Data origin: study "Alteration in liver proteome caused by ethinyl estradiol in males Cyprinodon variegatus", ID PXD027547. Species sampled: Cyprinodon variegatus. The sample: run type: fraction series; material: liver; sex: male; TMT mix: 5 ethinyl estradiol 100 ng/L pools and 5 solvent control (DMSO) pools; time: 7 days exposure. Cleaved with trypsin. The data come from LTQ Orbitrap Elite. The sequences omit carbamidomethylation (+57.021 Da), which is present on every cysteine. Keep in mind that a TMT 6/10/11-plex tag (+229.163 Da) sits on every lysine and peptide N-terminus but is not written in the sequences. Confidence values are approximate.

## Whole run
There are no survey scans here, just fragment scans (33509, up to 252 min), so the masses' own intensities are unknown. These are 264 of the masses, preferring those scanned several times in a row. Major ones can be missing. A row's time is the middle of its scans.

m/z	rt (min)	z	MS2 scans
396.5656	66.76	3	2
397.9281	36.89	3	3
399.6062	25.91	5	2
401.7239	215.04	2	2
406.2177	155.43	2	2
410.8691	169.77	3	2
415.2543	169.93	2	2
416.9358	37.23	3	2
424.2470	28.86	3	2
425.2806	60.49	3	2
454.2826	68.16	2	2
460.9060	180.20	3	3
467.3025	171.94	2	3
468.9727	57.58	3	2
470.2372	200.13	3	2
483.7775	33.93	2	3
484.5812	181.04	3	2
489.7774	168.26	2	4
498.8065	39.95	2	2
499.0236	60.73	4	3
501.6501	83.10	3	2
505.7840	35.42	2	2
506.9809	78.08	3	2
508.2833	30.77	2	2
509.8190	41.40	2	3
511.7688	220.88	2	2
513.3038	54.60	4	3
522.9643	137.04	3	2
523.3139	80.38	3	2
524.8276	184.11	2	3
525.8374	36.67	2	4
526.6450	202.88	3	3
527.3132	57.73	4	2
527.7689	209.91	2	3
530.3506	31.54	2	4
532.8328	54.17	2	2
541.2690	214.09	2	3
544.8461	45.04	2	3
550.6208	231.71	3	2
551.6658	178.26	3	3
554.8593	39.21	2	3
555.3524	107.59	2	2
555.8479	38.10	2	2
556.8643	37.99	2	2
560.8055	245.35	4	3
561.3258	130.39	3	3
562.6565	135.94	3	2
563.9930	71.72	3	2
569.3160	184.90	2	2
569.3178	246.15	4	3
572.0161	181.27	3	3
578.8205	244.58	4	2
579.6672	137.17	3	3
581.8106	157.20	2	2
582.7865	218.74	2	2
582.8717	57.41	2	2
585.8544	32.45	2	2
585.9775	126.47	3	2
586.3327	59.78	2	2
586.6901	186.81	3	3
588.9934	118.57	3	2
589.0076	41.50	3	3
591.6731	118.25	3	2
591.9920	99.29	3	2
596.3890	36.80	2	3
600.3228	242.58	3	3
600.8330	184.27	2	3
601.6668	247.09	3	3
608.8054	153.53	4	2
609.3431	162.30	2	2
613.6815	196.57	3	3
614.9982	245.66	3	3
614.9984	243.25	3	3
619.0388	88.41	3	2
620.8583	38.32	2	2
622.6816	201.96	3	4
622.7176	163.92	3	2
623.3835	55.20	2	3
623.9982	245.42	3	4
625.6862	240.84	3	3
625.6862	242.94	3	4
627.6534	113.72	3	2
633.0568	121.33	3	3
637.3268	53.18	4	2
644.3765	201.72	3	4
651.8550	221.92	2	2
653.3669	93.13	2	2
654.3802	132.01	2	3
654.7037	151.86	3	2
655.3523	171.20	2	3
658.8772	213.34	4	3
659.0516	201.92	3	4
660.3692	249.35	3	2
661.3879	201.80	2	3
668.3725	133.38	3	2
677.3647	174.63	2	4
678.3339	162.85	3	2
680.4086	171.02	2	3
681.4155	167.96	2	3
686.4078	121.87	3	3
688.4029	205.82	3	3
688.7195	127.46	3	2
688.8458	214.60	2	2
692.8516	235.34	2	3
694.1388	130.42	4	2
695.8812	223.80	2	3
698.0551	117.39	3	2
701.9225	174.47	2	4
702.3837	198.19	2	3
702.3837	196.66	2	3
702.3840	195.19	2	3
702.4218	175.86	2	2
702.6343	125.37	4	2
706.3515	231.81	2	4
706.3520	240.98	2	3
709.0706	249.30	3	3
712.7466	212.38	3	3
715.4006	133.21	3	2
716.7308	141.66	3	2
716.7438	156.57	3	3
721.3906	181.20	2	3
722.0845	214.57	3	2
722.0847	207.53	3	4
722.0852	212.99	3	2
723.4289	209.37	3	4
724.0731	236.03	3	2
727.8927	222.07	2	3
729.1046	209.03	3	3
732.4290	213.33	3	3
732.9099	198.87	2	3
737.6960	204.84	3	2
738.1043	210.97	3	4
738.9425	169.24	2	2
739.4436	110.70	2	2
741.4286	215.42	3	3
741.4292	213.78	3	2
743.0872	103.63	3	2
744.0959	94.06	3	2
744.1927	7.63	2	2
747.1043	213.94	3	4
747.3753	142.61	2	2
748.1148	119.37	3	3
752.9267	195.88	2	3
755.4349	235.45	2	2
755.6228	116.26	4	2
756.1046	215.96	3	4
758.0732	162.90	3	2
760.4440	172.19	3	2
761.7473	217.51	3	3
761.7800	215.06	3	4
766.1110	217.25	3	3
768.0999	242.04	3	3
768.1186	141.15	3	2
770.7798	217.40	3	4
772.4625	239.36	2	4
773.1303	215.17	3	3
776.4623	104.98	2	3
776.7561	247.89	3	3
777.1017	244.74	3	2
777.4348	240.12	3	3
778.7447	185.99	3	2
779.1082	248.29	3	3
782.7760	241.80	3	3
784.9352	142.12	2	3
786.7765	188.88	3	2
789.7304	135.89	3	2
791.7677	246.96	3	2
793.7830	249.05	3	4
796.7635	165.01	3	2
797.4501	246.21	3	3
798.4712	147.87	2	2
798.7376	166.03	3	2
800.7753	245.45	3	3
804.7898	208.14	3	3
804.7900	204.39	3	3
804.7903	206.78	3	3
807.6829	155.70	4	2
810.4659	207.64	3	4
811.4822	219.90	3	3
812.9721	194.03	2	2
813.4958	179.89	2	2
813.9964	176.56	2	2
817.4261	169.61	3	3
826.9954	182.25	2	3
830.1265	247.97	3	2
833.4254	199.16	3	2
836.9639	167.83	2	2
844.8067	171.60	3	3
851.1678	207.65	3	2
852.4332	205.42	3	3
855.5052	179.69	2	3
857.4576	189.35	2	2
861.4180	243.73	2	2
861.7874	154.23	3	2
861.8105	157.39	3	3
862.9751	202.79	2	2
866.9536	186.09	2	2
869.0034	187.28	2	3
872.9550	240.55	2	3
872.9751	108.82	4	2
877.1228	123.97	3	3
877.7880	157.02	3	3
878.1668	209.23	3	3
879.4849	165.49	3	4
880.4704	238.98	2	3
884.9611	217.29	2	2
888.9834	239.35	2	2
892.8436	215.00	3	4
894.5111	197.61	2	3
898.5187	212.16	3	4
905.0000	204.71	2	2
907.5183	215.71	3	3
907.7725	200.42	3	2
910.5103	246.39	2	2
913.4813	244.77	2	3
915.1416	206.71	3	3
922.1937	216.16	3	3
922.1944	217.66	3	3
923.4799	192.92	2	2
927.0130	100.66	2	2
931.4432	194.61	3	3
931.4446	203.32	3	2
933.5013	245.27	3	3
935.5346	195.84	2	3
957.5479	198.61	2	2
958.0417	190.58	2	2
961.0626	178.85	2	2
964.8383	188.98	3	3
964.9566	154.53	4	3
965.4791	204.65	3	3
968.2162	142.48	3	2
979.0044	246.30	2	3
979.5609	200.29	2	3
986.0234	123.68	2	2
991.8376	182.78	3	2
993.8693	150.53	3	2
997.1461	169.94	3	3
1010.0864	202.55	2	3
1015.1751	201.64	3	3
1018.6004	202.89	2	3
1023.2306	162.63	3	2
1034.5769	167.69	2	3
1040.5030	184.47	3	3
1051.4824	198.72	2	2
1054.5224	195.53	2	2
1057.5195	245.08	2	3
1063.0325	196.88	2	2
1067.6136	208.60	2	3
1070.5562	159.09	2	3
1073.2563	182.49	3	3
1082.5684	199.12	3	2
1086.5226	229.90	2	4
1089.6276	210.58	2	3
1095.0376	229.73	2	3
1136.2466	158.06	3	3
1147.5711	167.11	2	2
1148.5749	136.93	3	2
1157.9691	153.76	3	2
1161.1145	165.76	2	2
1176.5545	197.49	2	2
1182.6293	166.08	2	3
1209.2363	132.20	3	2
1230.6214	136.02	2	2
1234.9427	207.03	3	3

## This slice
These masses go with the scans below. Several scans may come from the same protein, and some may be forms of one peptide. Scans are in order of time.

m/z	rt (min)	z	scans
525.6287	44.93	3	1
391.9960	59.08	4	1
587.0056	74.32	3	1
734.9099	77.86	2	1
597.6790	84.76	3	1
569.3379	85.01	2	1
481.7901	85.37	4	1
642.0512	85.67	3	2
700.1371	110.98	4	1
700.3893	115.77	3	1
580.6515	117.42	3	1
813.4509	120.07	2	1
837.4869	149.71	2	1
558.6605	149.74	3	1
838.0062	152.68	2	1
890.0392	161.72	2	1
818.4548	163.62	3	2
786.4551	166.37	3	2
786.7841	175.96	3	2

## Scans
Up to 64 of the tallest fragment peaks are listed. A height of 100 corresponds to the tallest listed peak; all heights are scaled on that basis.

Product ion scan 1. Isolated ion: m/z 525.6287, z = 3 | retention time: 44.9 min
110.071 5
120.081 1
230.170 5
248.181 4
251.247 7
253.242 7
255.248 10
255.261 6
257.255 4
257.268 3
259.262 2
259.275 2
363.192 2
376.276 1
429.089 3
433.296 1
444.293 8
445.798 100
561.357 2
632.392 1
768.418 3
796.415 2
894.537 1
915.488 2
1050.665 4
Annotation: 376.276 is y1 +K | 433.296 is y2 +G | 561.357 is y4 +GA | 632.392 is y5 +A | 363.192 is b4(2+) | 796.415 is b5 +A | 768.418 is a5 | 110.071 is imm. H | 120.081 is imm. F | 230.170 is whole tag
Putative IDs:
#1 HQTEAFAGAGK (probable, 90%)
Protein: Apolipoprotein Bb, tandem duplicate 2 (A0A3Q2C8H7)

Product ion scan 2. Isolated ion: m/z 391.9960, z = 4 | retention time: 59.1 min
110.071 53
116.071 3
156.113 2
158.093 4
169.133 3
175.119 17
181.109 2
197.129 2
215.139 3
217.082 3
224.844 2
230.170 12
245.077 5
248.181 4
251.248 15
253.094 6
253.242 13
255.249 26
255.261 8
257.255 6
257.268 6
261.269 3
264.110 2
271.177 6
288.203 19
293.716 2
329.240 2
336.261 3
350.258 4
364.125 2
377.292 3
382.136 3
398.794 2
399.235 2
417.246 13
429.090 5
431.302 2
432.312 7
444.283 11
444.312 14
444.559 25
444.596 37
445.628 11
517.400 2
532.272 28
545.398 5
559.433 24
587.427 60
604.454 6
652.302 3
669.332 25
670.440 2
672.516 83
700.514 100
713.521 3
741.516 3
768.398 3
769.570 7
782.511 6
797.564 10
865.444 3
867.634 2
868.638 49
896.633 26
Annotation: 175.119 is y1 +R | 288.203 is y2 +I | 417.246 is y3 +E | 532.272 is y4 +D | 669.332 is y5 +H | 768.398 is y6 +V | 865.444 is y7 +P | 587.427 is b1 +K | 700.514 is b2 +I | 797.564 is b3 +P | 896.633 is b4 +V | 158.093 is y1-NH3 | 271.177 is y2-NH3 | 399.235 is y3-H2O | 652.302 is y5-NH3 | 559.433 is a1 | 672.516 is a2 | 769.570 is a3 | 868.638 is a4 | 169.133 is int PV-CO | 197.129 is int PV | 217.082 is int DE-CO | 245.077 is int DE | 253.094 is int HD | 364.125 is int HDE-H2O | 382.136 is int HDE | 110.071 is imm. H | 230.170 is whole tag
Putative IDs:
#1 KIPVHDEIR (confident, 99%)
Protein: Apolipoprotein Bb, tandem duplicate 2 (A0A3Q2C8H7)

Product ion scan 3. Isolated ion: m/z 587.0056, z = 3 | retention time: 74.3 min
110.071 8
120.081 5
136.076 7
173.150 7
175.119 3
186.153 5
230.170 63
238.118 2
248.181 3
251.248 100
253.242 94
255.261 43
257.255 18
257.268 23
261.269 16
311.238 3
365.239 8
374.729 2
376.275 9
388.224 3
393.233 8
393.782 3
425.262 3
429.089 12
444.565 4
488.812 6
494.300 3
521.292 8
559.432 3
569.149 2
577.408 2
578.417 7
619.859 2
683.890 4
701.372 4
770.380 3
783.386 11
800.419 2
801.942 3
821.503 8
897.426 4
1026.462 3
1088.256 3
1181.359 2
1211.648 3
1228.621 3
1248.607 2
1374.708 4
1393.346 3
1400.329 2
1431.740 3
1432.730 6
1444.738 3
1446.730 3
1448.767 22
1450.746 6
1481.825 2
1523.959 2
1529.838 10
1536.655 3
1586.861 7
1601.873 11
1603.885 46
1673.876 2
Annotation: 376.275 is y1 +K | 488.812 is y4(2+) +NEK | 619.859 is y6(2+) +FD | 683.890 is y7(2+) +Q | 393.233 is b1 +Y | 521.292 is b2 +Q | 783.386 is b4 +FD | 897.426 is b5 +N | 1026.462 is b6 +E | 365.239 is a1 | 120.081 is imm. F | 136.076 is imm. Y | 230.170 is whole tag
Putative IDs:
#1 YQFDNEKK (probable, 90%)
Protein: Apolipoprotein Bb, tandem duplicate 2 (A0A3Q2C8H7)

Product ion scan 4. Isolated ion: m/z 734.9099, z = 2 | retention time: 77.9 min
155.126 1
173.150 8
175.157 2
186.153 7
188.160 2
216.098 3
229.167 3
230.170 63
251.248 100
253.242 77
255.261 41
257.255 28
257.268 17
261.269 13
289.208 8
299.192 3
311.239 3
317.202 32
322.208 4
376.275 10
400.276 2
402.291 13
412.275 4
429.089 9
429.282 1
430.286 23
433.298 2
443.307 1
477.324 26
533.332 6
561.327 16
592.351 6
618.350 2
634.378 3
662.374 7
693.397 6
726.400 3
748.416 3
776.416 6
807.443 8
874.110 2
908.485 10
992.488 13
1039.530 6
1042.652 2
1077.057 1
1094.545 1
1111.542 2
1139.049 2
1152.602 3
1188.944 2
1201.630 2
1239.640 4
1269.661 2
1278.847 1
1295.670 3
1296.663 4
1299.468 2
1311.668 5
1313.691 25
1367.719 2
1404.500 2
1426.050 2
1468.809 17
Annotation: 376.275 is y1 +K | 477.324 is y2 +T | 592.351 is y3 +D | 693.397 is y4 +T | 807.443 is y5 +N | 908.485 is y6 +T | 1039.530 is y7 +M | 1152.602 is y8 +L | 317.202 is b1 +S | 430.286 is b2 +L | 561.327 is b3 +M | 662.374 is b4 +T | 776.416 is b5 +N | 992.488 is b7 +TD | 412.275 is b2-H2O | 289.208 is a1 | 402.291 is a2 | 533.332 is a3 | 634.378 is a4 | 726.400 is prec-NH3(2+) | 1468.809 is prec | 230.170 is whole tag
Putative IDs:
#1 SLMTNTDTK (confident, 99%)
Protein: Apolipoprotein Bb, tandem duplicate 2 (A0A3Q2C8H7)

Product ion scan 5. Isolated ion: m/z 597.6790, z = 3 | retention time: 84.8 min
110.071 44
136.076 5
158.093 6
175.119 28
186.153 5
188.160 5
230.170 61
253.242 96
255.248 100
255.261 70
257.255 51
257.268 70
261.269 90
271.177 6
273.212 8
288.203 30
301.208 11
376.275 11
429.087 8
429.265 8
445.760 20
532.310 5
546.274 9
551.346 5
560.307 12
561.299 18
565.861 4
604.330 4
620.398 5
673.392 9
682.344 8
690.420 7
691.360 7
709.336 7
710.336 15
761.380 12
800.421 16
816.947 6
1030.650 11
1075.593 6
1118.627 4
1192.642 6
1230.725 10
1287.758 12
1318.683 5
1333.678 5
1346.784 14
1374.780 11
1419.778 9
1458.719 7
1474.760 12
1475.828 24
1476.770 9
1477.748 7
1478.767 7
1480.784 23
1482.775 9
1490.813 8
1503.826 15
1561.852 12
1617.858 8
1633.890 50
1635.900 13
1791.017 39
Annotation: 175.119 is y1 +R | 288.203 is y2 +I | 561.299 is y5 +GSE | 761.380 is y7 +AE | 1118.627 is y8 +K | 1419.778 is y11 +GML | 1490.813 is y12 +A | 301.208 is b1 +A | 429.265 is b3 +AG | 560.307 is b4 +M | 673.392 is b5 +L | 1030.650 is b6 +K | 551.346 is b7(2+) +A | 1230.725 is b8 +E | 1287.758 is b9 +G | 1374.780 is b10 +S | 1503.826 is b11 +E | 158.093 is y1-NH3 | 271.177 is y2-NH3 | 273.212 is a1 | 532.310 is a4 | 1346.784 is a10 | 1475.828 is a11 | 1791.017 is prec | 230.170 is whole tag
Putative IDs:
#1 AAGMLKAEGSEIR (confident, 99%)
Protein: Protein disulfide-isomerase (A0A3Q2CL87)

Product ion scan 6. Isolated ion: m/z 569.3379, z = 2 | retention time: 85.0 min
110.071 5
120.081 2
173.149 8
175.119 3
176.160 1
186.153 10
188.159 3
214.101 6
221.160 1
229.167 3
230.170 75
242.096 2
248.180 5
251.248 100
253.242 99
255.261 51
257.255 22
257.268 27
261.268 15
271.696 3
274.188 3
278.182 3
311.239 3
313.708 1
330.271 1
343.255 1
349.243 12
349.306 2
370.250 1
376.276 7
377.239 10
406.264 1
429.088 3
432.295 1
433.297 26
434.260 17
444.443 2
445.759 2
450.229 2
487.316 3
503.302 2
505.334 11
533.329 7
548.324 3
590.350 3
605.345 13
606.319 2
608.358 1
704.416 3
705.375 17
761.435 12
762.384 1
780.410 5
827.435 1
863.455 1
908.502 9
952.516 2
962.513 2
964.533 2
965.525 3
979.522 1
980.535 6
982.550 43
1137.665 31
Annotation: 376.276 is y1 +K | 433.297 is y2 +G | 548.324 is y3 +D | 605.345 is y4 +G | 704.416 is y5 +V | 761.435 is y6 +G | 377.239 is b1 +F | 434.260 is b2 +G | 533.329 is b3 +V | 590.350 is b4 +G | 705.375 is b5 +D | 349.243 is a1 | 406.264 is a2 | 505.334 is a3 | 1137.665 is prec | 120.081 is imm. F | 230.170 is whole tag
Putative IDs:
#1 FGVGDGK (confident, 99%)
Protein: Apolipoprotein Bb, tandem duplicate 2 (A0A3Q2C8H7)

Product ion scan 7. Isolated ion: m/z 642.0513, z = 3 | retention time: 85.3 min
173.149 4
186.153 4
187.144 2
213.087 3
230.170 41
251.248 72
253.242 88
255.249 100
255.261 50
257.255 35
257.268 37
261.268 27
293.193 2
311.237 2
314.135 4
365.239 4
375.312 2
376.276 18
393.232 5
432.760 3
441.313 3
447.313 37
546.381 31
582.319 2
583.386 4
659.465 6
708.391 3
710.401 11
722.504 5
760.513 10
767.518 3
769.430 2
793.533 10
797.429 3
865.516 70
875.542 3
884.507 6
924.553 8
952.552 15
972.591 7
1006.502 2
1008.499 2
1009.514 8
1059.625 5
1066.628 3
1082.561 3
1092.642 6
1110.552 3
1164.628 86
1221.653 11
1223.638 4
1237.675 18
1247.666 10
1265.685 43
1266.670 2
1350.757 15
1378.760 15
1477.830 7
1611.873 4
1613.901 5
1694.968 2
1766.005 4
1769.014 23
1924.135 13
Annotation: 376.276 is y1 +K | 447.313 is y2 +A | 546.381 is y3 +V | 659.465 is y4 +I | 760.513 is y5 +T | 875.542 is y6 +D | 972.591 is y7 +P | 1059.625 is y8 +S | 393.232 is b1 +Y | 865.516 is b3 +KD | 952.552 is b4 +S | 1164.628 is b6 +PD | 1265.685 is b7 +T | 1378.760 is b8 +I | 1477.830 is b9 +V | 1247.666 is b7-H2O | 365.239 is a1 | 924.553 is a4 | 1237.675 is a7 | 1924.135 is prec | 314.135 is int PDT | 230.170 is whole tag
Putative IDs:
#1 YKDSPDTIVAK (confident, 99%)
Protein: Protein disulfide-isomerase (A0A3Q2CL87)

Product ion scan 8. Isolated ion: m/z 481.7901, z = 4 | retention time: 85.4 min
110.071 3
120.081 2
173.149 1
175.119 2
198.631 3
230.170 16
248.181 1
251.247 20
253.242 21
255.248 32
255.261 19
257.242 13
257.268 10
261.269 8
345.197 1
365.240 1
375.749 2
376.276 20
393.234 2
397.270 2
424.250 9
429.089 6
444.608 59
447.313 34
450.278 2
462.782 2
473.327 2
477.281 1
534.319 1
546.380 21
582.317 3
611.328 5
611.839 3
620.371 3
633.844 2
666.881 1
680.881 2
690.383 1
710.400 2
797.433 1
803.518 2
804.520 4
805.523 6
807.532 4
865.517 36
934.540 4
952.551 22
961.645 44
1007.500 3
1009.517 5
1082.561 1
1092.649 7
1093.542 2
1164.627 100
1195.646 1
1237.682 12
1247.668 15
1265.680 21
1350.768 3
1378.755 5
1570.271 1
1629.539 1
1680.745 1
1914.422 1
The same neutral mass as scan 7, at another charge and at about the same time. Recurring here: that scan's b3, b4, b6, b7, b8, y1, y2 and y3.
Annotation: 376.276 is y1 +K | 447.313 is y2 +A | 546.380 is y3 +V | 393.234 is b1 +Y | 375.749 is b2(2+) +K | 865.517 is b3 +D | 952.551 is b4 +S | 1164.627 is b6 +PD | 1265.680 is b7 +T | 1378.755 is b8 +I | 934.540 is b4-H2O | 1247.668 is b7-H2O | 680.881 is b8-H2O(2+) | 365.240 is a1 | 1237.682 is a7 | 1350.768 is a8 | 230.170 is whole tag
Putative IDs:
#1 YKDSPDTIVAK (confident, 99%)
Protein: Protein disulfide-isomerase (A0A3Q2CL87)

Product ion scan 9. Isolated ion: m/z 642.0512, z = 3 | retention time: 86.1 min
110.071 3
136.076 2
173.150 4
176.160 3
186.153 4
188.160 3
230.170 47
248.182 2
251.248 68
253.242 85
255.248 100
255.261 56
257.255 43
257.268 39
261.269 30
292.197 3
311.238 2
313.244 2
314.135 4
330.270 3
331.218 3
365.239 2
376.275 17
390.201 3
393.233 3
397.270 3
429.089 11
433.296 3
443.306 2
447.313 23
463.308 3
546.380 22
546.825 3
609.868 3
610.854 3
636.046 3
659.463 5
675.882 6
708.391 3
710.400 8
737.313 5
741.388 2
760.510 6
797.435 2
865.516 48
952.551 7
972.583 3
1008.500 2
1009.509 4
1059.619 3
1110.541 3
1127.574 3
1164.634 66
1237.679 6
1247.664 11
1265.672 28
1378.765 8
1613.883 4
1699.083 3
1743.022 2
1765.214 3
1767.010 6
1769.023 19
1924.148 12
The same precursor as scan 7. The peaks in common include scan 7's b8, y1, y2, y3, y4, y5, y7 and y8.
Annotation: 376.275 is y1 +K | 447.313 is y2 +A | 546.380 is y3 +V | 659.463 is y4 +I | 760.510 is y5 +T | 972.583 is y7 +PD | 1059.619 is y8 +S | 393.233 is b1 +Y | 865.516 is b3 +KD | 952.551 is b4 +S | 1164.634 is b6 +PD | 1265.672 is b7 +T | 1378.765 is b8 +I | 1247.664 is b7-H2O | 365.239 is a1 | 1237.679 is a7 | 636.046 is prec-H2O(3+) | 314.135 is int PDT | 136.076 is imm. Y | 230.170 is whole tag
Putative IDs:
#1 YKDSPDTIVAK (confident, 99%)
Protein: Protein disulfide-isomerase (A0A3Q2CL87)

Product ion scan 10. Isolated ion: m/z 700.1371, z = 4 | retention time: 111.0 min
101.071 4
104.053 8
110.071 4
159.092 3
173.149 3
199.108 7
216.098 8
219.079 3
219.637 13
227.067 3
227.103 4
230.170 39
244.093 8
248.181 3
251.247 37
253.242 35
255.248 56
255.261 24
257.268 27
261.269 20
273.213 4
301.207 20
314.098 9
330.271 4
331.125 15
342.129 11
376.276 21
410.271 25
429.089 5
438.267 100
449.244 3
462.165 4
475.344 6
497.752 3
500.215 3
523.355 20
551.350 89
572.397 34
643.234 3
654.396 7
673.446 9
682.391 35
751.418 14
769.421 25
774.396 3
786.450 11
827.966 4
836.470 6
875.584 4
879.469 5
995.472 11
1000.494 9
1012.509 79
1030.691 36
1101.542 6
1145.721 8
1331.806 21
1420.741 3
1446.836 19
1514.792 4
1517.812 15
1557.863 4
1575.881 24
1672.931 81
Annotation: 376.276 is y1 +K | 475.344 is y2 +V | 572.397 is y3 +P | 673.446 is y4 +T | 1145.721 is y6 +DK | 1331.806 is y7 +W | 1446.836 is y8 +D | 1575.881 is y9 +E | 1672.931 is y10 +P | 301.207 is b1 +A | 438.267 is b2 +H | 219.637 is b2(2+) | 551.350 is b3 +L | 682.391 is b4 +M | 769.421 is b5 +S | 449.244 is b6(2+) +Q | 1012.509 is b7 +D | 1557.863 is y9-H2O | 827.966 is y10-H2O(2+) | 751.418 is b5-H2O | 879.469 is b6-H2O | 497.752 is b7-H2O(2+) | 273.213 is a1 | 410.271 is a2 | 523.355 is a3 | 654.396 is a4 | 199.108 is int TP | 216.098 is int SQ | 219.079 is int MS | 227.103 is int PE | 244.093 is int QD | 331.125 is int SQD | 342.129 is int PED | 462.165 is int MSQD | 643.234 is int PEDWD | 774.396 is int DWDK | 1000.494 is int PEDWDK | 101.071 is imm. Q | 104.053 is imm. M | 110.071 is imm. H | 159.092 is imm. W | 230.170 is whole tag
Putative IDs:
#1 AHLMSQDIPEDWDKTPVK (confident, 99%)
Protein: Protein disulfide-isomerase (A0A3Q2CL87)

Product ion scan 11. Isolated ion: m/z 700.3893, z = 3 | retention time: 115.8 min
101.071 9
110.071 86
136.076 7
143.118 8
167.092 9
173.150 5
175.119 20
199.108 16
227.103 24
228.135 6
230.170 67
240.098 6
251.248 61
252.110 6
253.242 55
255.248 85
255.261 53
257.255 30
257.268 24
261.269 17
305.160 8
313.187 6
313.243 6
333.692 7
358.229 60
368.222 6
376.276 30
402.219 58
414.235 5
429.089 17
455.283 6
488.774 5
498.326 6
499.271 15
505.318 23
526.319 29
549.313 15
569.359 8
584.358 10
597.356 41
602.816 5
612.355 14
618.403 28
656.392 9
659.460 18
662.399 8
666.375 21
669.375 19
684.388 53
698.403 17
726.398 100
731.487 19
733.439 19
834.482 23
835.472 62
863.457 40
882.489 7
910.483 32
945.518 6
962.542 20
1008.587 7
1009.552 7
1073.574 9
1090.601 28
Annotation: 175.119 is y1 +R | 549.313 is y4 +QVF | 662.399 is y5 +I | 733.439 is y6 +A | 834.482 is y7 +T | 962.542 is y8 +Q | 1090.601 is y9 +Q | 358.229 is b1 +Q | 455.283 is b2 +P | 526.319 is b3 +A | 597.356 is b4 +A | 684.388 is b5 +S | 910.483 is b7 +PE | 1009.552 is b8 +V | 305.160 is y2-NH3 | 945.518 is y8-NH3 | 1073.574 is y9-NH3 | 666.375 is b5-H2O | 498.326 is a3 | 569.359 is a4 | 656.392 is a5 | 882.489 is a7 | 313.187 is int AIQ | 414.235 is int QTAI | 101.071 is imm. Q | 230.170 is whole tag
Putative IDs:
#1 QPAASPEVQQTAIQVFR (confident, 99%)
Protein: Apolipoprotein Bb, tandem duplicate 2 (A0A3Q2C8H7)

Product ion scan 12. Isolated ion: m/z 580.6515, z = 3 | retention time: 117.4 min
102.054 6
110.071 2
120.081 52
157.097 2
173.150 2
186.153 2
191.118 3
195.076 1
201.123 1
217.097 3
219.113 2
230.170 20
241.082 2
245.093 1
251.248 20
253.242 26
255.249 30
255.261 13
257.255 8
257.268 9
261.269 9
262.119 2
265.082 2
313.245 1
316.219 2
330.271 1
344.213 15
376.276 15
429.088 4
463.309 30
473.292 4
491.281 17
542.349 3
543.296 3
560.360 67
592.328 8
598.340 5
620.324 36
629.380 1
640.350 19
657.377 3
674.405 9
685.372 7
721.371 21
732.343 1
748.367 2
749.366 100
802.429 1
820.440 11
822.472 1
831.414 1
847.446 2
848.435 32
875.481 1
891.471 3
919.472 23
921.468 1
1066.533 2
Annotation: 376.276 is y1 +K | 463.309 is y2 +S | 560.360 is y3 +P | 674.405 is y4 +N | 344.213 is b1 +N | 491.281 is b2 +F | 620.324 is b3 +E | 749.366 is b4 +E | 848.435 is b5 +V | 919.472 is b6 +A | 1066.533 is b7 +F | 542.349 is y3-H2O | 657.377 is y4-NH3 | 875.481 is y6-NH3 | 732.343 is b4-NH3 | 831.414 is b5-NH3 | 316.219 is a1 | 592.328 is a3 | 721.371 is a4 | 820.440 is a5 | 191.118 is int AF-CO | 219.113 is int AF | 262.119 is int FN | 102.054 is imm. E | 120.081 is imm. F | 230.170 is whole tag
Putative IDs:
#1 NFEEVAFNPSK (confident, 99%)
Protein: Protein disulfide-isomerase (A0A3Q2CL87)

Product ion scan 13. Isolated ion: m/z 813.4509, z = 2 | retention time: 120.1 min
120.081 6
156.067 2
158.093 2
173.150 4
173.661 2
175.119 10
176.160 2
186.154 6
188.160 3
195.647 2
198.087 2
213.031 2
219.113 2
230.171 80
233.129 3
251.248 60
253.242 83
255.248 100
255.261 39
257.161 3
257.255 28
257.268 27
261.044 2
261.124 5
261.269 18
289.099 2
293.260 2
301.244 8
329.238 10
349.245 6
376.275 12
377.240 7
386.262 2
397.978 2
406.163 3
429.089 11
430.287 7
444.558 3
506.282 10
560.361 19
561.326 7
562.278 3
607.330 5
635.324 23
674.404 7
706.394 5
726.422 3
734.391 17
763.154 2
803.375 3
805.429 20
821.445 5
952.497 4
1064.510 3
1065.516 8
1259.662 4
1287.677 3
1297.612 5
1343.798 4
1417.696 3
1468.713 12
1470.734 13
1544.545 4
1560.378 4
Relative to scan 12, this peptide measures about 114.05 Da lighter. Recurring here: scan 12's y1, y3 and y4. Shifted by that mass: scan 12's b2 to 377.240 (b1 here), b3 to 506.282 (b2 here), b4 to 635.324 (b3 here), b5 to 734.391 (b4 here), b6 to 805.429 (b5 here).
Annotation: 376.275 is y1 +K | 560.361 is y3 +PS | 674.404 is y4 +N | 377.240 is b1 +F | 506.282 is b2 +E | 635.324 is b3 +E | 734.391 is b4 +V | 805.429 is b5 +A | 952.497 is b6 +F | 349.245 is a1 | 607.330 is a3 | 706.394 is a4 | 120.081 is imm. F | 230.171 is whole tag
Putative IDs:
#1 FEEVAFNPSK (confident, 99%)
Protein: Protein disulfide-isomerase (A0A3Q2CL87)

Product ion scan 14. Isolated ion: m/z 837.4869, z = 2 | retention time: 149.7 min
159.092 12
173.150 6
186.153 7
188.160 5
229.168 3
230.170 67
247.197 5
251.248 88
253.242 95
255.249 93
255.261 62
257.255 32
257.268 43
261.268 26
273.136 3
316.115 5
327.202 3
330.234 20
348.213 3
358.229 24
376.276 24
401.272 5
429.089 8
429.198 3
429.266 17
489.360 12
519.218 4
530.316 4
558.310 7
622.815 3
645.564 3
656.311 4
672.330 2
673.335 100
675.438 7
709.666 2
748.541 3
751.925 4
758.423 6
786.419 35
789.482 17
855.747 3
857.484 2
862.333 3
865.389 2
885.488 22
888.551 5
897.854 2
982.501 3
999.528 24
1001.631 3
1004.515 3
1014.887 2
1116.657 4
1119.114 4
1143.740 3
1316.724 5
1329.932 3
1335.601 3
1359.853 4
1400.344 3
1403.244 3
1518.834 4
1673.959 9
Annotation: 376.276 is y1 +K | 489.360 is y2 +L | 675.438 is y3 +W | 789.482 is y4 +N | 888.551 is y5 +V | 1001.631 is y6 +I | 1116.657 is y7 +D | 358.229 is b1 +Q | 429.266 is b2 +A | 558.310 is b3 +E | 673.335 is b4 +D | 786.419 is b5 +I | 885.488 is b6 +V | 999.528 is b7 +N | 656.311 is b4-NH3 | 982.501 is b7-NH3 | 330.234 is a1 | 401.272 is a2 | 530.316 is a3 | 758.423 is a5 | 1673.959 is prec | 316.115 is int AED | 327.202 is int IVN | 429.198 is int AEDI | 159.092 is imm. W | 230.170 is whole tag
Putative IDs:
#1 QAEDIVNWLK (confident, 99%)
Protein: Protein disulfide-isomerase (A0A3Q2CL87)

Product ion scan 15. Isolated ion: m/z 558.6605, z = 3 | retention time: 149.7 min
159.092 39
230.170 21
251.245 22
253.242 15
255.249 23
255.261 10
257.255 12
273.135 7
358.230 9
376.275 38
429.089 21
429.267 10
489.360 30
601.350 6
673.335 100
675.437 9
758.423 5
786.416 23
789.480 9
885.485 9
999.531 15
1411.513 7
Same neutral mass as scan 14, at another charge and at about the same time. Recurring here: scan 14's b4, b5, b6, b7, y1, y2, y3 and y4.
Annotation: 376.275 is y1 +K | 489.360 is y2 +L | 675.437 is y3 +W | 789.480 is y4 +N | 358.230 is b1 +Q | 429.267 is b2 +A | 673.335 is b4 +ED | 786.416 is b5 +I | 885.485 is b6 +V | 999.531 is b7 +N | 758.423 is a5 | 159.092 is imm. W | 230.170 is whole tag
Putative IDs:
#1 QAEDIVNWLK (confident, 99%)
Protein: Protein disulfide-isomerase (A0A3Q2CL87)

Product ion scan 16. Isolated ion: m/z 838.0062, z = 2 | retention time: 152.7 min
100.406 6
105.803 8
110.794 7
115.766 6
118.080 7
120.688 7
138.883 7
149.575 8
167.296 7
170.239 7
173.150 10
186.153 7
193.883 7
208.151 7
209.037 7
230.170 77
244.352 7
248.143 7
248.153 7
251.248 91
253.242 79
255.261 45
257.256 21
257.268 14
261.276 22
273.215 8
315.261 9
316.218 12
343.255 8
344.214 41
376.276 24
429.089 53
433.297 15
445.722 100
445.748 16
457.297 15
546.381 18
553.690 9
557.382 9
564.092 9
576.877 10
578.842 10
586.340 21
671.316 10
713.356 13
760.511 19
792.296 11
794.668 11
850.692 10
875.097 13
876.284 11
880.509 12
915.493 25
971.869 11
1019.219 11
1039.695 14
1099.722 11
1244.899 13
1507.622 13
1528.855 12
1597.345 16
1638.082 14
Annotation: 376.276 is y1 +K | 433.297 is y2 +G | 546.381 is y3 +L | 760.511 is y5 +TI | 344.214 is b1 +N | 457.297 is b2 +I | 586.340 is b3 +E | 915.493 is b6 +TLD | 316.218 is a1 | 230.170 is whole tag
Putative IDs:
#1 NIETLDTILGK (confident, 99%)
Protein: Apolipoprotein Bb, tandem duplicate 2 (A0A3Q2C8H7)

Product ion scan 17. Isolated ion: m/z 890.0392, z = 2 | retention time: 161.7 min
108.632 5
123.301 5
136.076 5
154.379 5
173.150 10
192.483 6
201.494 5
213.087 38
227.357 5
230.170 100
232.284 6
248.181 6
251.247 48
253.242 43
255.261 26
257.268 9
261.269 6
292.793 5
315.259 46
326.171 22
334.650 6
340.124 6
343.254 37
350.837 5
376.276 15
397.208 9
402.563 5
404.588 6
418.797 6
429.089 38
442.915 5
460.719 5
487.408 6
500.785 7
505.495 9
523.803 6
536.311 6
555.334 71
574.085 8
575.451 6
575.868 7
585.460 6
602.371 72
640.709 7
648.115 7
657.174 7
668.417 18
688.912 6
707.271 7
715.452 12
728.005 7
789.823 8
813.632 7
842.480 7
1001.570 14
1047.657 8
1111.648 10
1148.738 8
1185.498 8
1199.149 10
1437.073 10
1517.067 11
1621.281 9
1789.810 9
Annotation: 376.276 is y1 +K | 602.371 is y3 +PE | 715.452 is y4 +L | 1111.648 is y8 | 343.254 is b1 +L | 555.334 is b3 +PD | 668.417 is b4 +I | 315.259 is a1 | 326.171 is int PDI | 397.208 is int PDIA | 230.170 is whole tag
Putative IDs:
#1 LPDIPDIALPEK (confident, 99%)
Protein: Apolipoprotein Bb, tandem duplicate 2 (A0A3Q2C8H7)

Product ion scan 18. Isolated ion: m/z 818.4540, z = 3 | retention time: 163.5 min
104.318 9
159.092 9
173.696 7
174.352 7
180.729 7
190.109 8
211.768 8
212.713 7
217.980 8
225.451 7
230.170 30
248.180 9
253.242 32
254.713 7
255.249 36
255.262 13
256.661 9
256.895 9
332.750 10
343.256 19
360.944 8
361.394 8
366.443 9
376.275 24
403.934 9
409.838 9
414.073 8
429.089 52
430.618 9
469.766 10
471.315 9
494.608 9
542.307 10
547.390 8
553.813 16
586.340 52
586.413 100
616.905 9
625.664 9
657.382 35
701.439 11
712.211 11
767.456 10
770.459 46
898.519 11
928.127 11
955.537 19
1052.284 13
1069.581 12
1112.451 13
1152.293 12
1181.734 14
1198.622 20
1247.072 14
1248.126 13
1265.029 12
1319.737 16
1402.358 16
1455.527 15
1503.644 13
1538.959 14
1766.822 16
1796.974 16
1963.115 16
Annotation: 376.275 is y1 +K | 586.413 is y3 +PL | 701.439 is y4 +D | 1796.974 is y14 | 343.256 is b1 +I | 471.315 is b2 +Q | 586.340 is b3 +D | 657.382 is b4 +A | 770.459 is b5 +L | 898.519 is b6 +Q | 955.537 is b7 +G | 1069.581 is b8 +N | 1198.622 is b9 +E | 159.092 is imm. W | 230.170 is whole tag
Putative IDs:
#1 IQDALQGNEIGPTWDPLK (confident, 99%)
Protein: Apolipoprotein Bb, tandem duplicate 2 (A0A3Q2C8H7)

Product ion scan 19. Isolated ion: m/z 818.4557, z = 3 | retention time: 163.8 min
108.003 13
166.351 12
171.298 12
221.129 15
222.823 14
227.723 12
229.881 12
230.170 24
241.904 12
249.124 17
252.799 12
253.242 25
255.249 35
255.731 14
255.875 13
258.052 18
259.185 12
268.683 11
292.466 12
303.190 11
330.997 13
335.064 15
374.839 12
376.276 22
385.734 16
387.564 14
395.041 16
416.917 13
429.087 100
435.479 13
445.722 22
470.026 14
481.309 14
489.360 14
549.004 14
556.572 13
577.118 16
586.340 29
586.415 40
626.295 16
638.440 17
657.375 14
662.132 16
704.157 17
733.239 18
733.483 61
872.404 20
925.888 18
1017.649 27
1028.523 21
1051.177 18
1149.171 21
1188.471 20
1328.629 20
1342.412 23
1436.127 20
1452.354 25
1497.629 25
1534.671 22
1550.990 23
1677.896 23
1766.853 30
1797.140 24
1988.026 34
Same precursor as scan 18 and at about the same time. Recurring here: scan 18's b3, b4, y1 and y3.
Annotation: 376.276 is y1 +K | 489.360 is y2 +L | 586.415 is y3 +P | 586.340 is b3 +IQD | 657.375 is b4 +A | 230.170 is whole tag
Putative IDs:
#1 IQDALQGNEIGPTWDPLK (probable, 90%)
Protein: Apolipoprotein Bb, tandem duplicate 2 (A0A3Q2C8H7)

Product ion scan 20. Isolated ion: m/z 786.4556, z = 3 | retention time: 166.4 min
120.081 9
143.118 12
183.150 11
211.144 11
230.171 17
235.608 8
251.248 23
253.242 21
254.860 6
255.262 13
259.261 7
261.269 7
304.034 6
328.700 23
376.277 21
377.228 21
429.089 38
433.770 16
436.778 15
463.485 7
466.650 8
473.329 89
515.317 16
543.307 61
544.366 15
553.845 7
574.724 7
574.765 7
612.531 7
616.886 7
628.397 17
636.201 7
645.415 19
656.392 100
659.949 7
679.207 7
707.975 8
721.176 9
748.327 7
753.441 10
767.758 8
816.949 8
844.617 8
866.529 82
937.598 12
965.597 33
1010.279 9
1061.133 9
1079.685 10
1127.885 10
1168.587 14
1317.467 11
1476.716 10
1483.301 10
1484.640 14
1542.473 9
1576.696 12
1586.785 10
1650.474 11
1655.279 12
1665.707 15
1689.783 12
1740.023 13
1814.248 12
Annotation: 376.277 is y1 +K | 473.329 is y2 +P | 544.366 is y3 +A | 645.415 is y4 +T | 543.307 is b3 +ANQ | 656.392 is b4 +L | 753.441 is b5 +P | 866.529 is b6 +L | 965.597 is b7 +V | 515.317 is a3 | 628.397 is a4 | 937.598 is a7 | 183.150 is int LP-CO | 211.144 is int LP | 120.081 is imm. F | 230.171 is whole tag
Putative IDs:
#1 ANQLPLVIEFTEQTAPK (confident, 99%)
Protein: Protein disulfide-isomerase (A0A3Q2CL87)

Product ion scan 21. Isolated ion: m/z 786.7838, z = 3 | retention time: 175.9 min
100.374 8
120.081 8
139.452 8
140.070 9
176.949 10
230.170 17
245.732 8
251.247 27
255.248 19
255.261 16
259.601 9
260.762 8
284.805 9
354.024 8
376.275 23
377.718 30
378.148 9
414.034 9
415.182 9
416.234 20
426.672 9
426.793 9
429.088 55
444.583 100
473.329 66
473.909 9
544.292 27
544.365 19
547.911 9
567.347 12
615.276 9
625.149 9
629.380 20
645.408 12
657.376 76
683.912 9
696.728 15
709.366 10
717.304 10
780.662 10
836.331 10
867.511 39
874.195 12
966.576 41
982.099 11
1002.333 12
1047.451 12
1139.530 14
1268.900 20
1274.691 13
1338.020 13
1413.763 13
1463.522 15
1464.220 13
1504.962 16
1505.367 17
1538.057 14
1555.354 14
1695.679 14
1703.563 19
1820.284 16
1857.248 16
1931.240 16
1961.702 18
Against scan 20, this peptide measures about 0.98 Da heavier. Shared peaks include that scan's y1, y2, y3 and y4. Shifted by that mass: that scan's b3 to 544.292, b4 to 657.376, b6 to 867.511, b7 to 966.576.
Annotation: 376.275 is y1 +K | 473.329 is y2 +P | 544.365 is y3 +A | 645.408 is y4 +T | 416.234 is b2 +AN(+0.98) | 544.292 is b3 +Q | 657.376 is b4 +L | 867.511 is b6 +PL | 966.576 is b7 +V | 629.380 is a4 | 120.081 is imm. F | 230.170 is whole tag
Putative IDs:
#1 AN(+0.98)QLPLVIEFTEQTAPK (confident, 98%)
Protein: Protein disulfide-isomerase (A0A3Q2CL87)

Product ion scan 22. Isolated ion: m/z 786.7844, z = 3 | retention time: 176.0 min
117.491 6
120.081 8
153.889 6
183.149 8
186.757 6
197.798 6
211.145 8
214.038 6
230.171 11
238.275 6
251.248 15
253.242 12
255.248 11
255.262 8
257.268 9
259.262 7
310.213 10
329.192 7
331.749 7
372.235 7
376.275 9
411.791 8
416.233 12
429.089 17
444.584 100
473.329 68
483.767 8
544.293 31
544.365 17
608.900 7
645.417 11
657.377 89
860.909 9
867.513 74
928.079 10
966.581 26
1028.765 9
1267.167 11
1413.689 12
Same precursor as scan 21 and at about the same time. The peaks in common include that scan's b3, b4, b6, b7, y1, y2, y3 and y4.
Annotation: 376.275 is y1 +K | 473.329 is y2 +P | 544.365 is y3 +A | 645.417 is y4 +T | 416.233 is b2 +AN(+0.98) | 544.293 is b3 +Q | 657.377 is b4 +L | 867.513 is b6 +PL | 966.581 is b7 +V | 183.149 is int LP-CO | 211.145 is int LP | 310.213 is int PLV | 120.081 is imm. F | 230.171 is whole tag
Putative IDs:
#1 AN(+0.98)QLPLVIEFTEQTAPK (confident, 98%)
Protein: Protein disulfide-isomerase (A0A3Q2CL87)

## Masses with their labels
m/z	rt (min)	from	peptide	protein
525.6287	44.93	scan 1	HQTEAFAGAGK	Apolipoprotein Bb, tandem duplicate 2 (A0A3Q2C8H7)
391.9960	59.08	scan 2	KIPVHDEIR	Apolipoprotein Bb, tandem duplicate 2 (A0A3Q2C8H7)
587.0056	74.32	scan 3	YQFDNEKK	Apolipoprotein Bb, tandem duplicate 2 (A0A3Q2C8H7)
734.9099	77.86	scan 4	SLMTNTDTK	Apolipoprotein Bb, tandem duplicate 2 (A0A3Q2C8H7)
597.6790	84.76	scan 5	AAGMLKAEGSEIR	Protein disulfide-isomerase (A0A3Q2CL87)
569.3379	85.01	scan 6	FGVGDGK	Apolipoprotein Bb, tandem duplicate 2 (A0A3Q2C8H7)
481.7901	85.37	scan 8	YKDSPDTIVAK	Protein disulfide-isomerase (A0A3Q2CL87)
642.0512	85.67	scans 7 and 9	YKDSPDTIVAK	Protein disulfide-isomerase (A0A3Q2CL87)
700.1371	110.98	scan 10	AHLMSQDIPEDWDKTPVK	Protein disulfide-isomerase (A0A3Q2CL87)
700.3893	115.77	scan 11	QPAASPEVQQTAIQVFR	Apolipoprotein Bb, tandem duplicate 2 (A0A3Q2C8H7)
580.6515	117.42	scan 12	NFEEVAFNPSK	Protein disulfide-isomerase (A0A3Q2CL87)
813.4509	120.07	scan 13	FEEVAFNPSK	Protein disulfide-isomerase (A0A3Q2CL87)
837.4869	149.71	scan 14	QAEDIVNWLK	Protein disulfide-isomerase (A0A3Q2CL87)
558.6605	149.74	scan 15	QAEDIVNWLK	Protein disulfide-isomerase (A0A3Q2CL87)
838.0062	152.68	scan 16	NIETLDTILGK	Apolipoprotein Bb, tandem duplicate 2 (A0A3Q2C8H7)
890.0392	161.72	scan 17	LPDIPDIALPEK	Apolipoprotein Bb, tandem duplicate 2 (A0A3Q2C8H7)
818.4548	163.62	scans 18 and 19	IQDALQGNEIGPTWDPLK	Apolipoprotein Bb, tandem duplicate 2 (A0A3Q2C8H7)
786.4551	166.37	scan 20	ANQLPLVIEFTEQTAPK	Protein disulfide-isomerase (A0A3Q2CL87)
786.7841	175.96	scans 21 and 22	AN(+0.98)QLPLVIEFTEQTAPK	Protein disulfide-isomerase (A0A3Q2CL87)

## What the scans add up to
- Scans 1, 2, 3, 4, 6, 11, 16, 17, 18 and 19: 9 peptides of Apolipoprotein Bb, tandem duplicate 2 (A0A3Q2C8H7). These scans cover residues 221-228, 492-517, 591-608, 785-793, 1043-1049, 1210-1221, 1528-1538 and 3633-3643 of its 3721 residues.
- Scans 5, 7, 8, 9, 10, 12, 13, 14, 15, 20, 21 and 22: 7 peptides of Protein disulfide-isomerase (A0A3Q2CL87). These scans cover residues 65-77, 120-129, 230-246, 352-369, 375-385 and 413-423 of its 512 residues.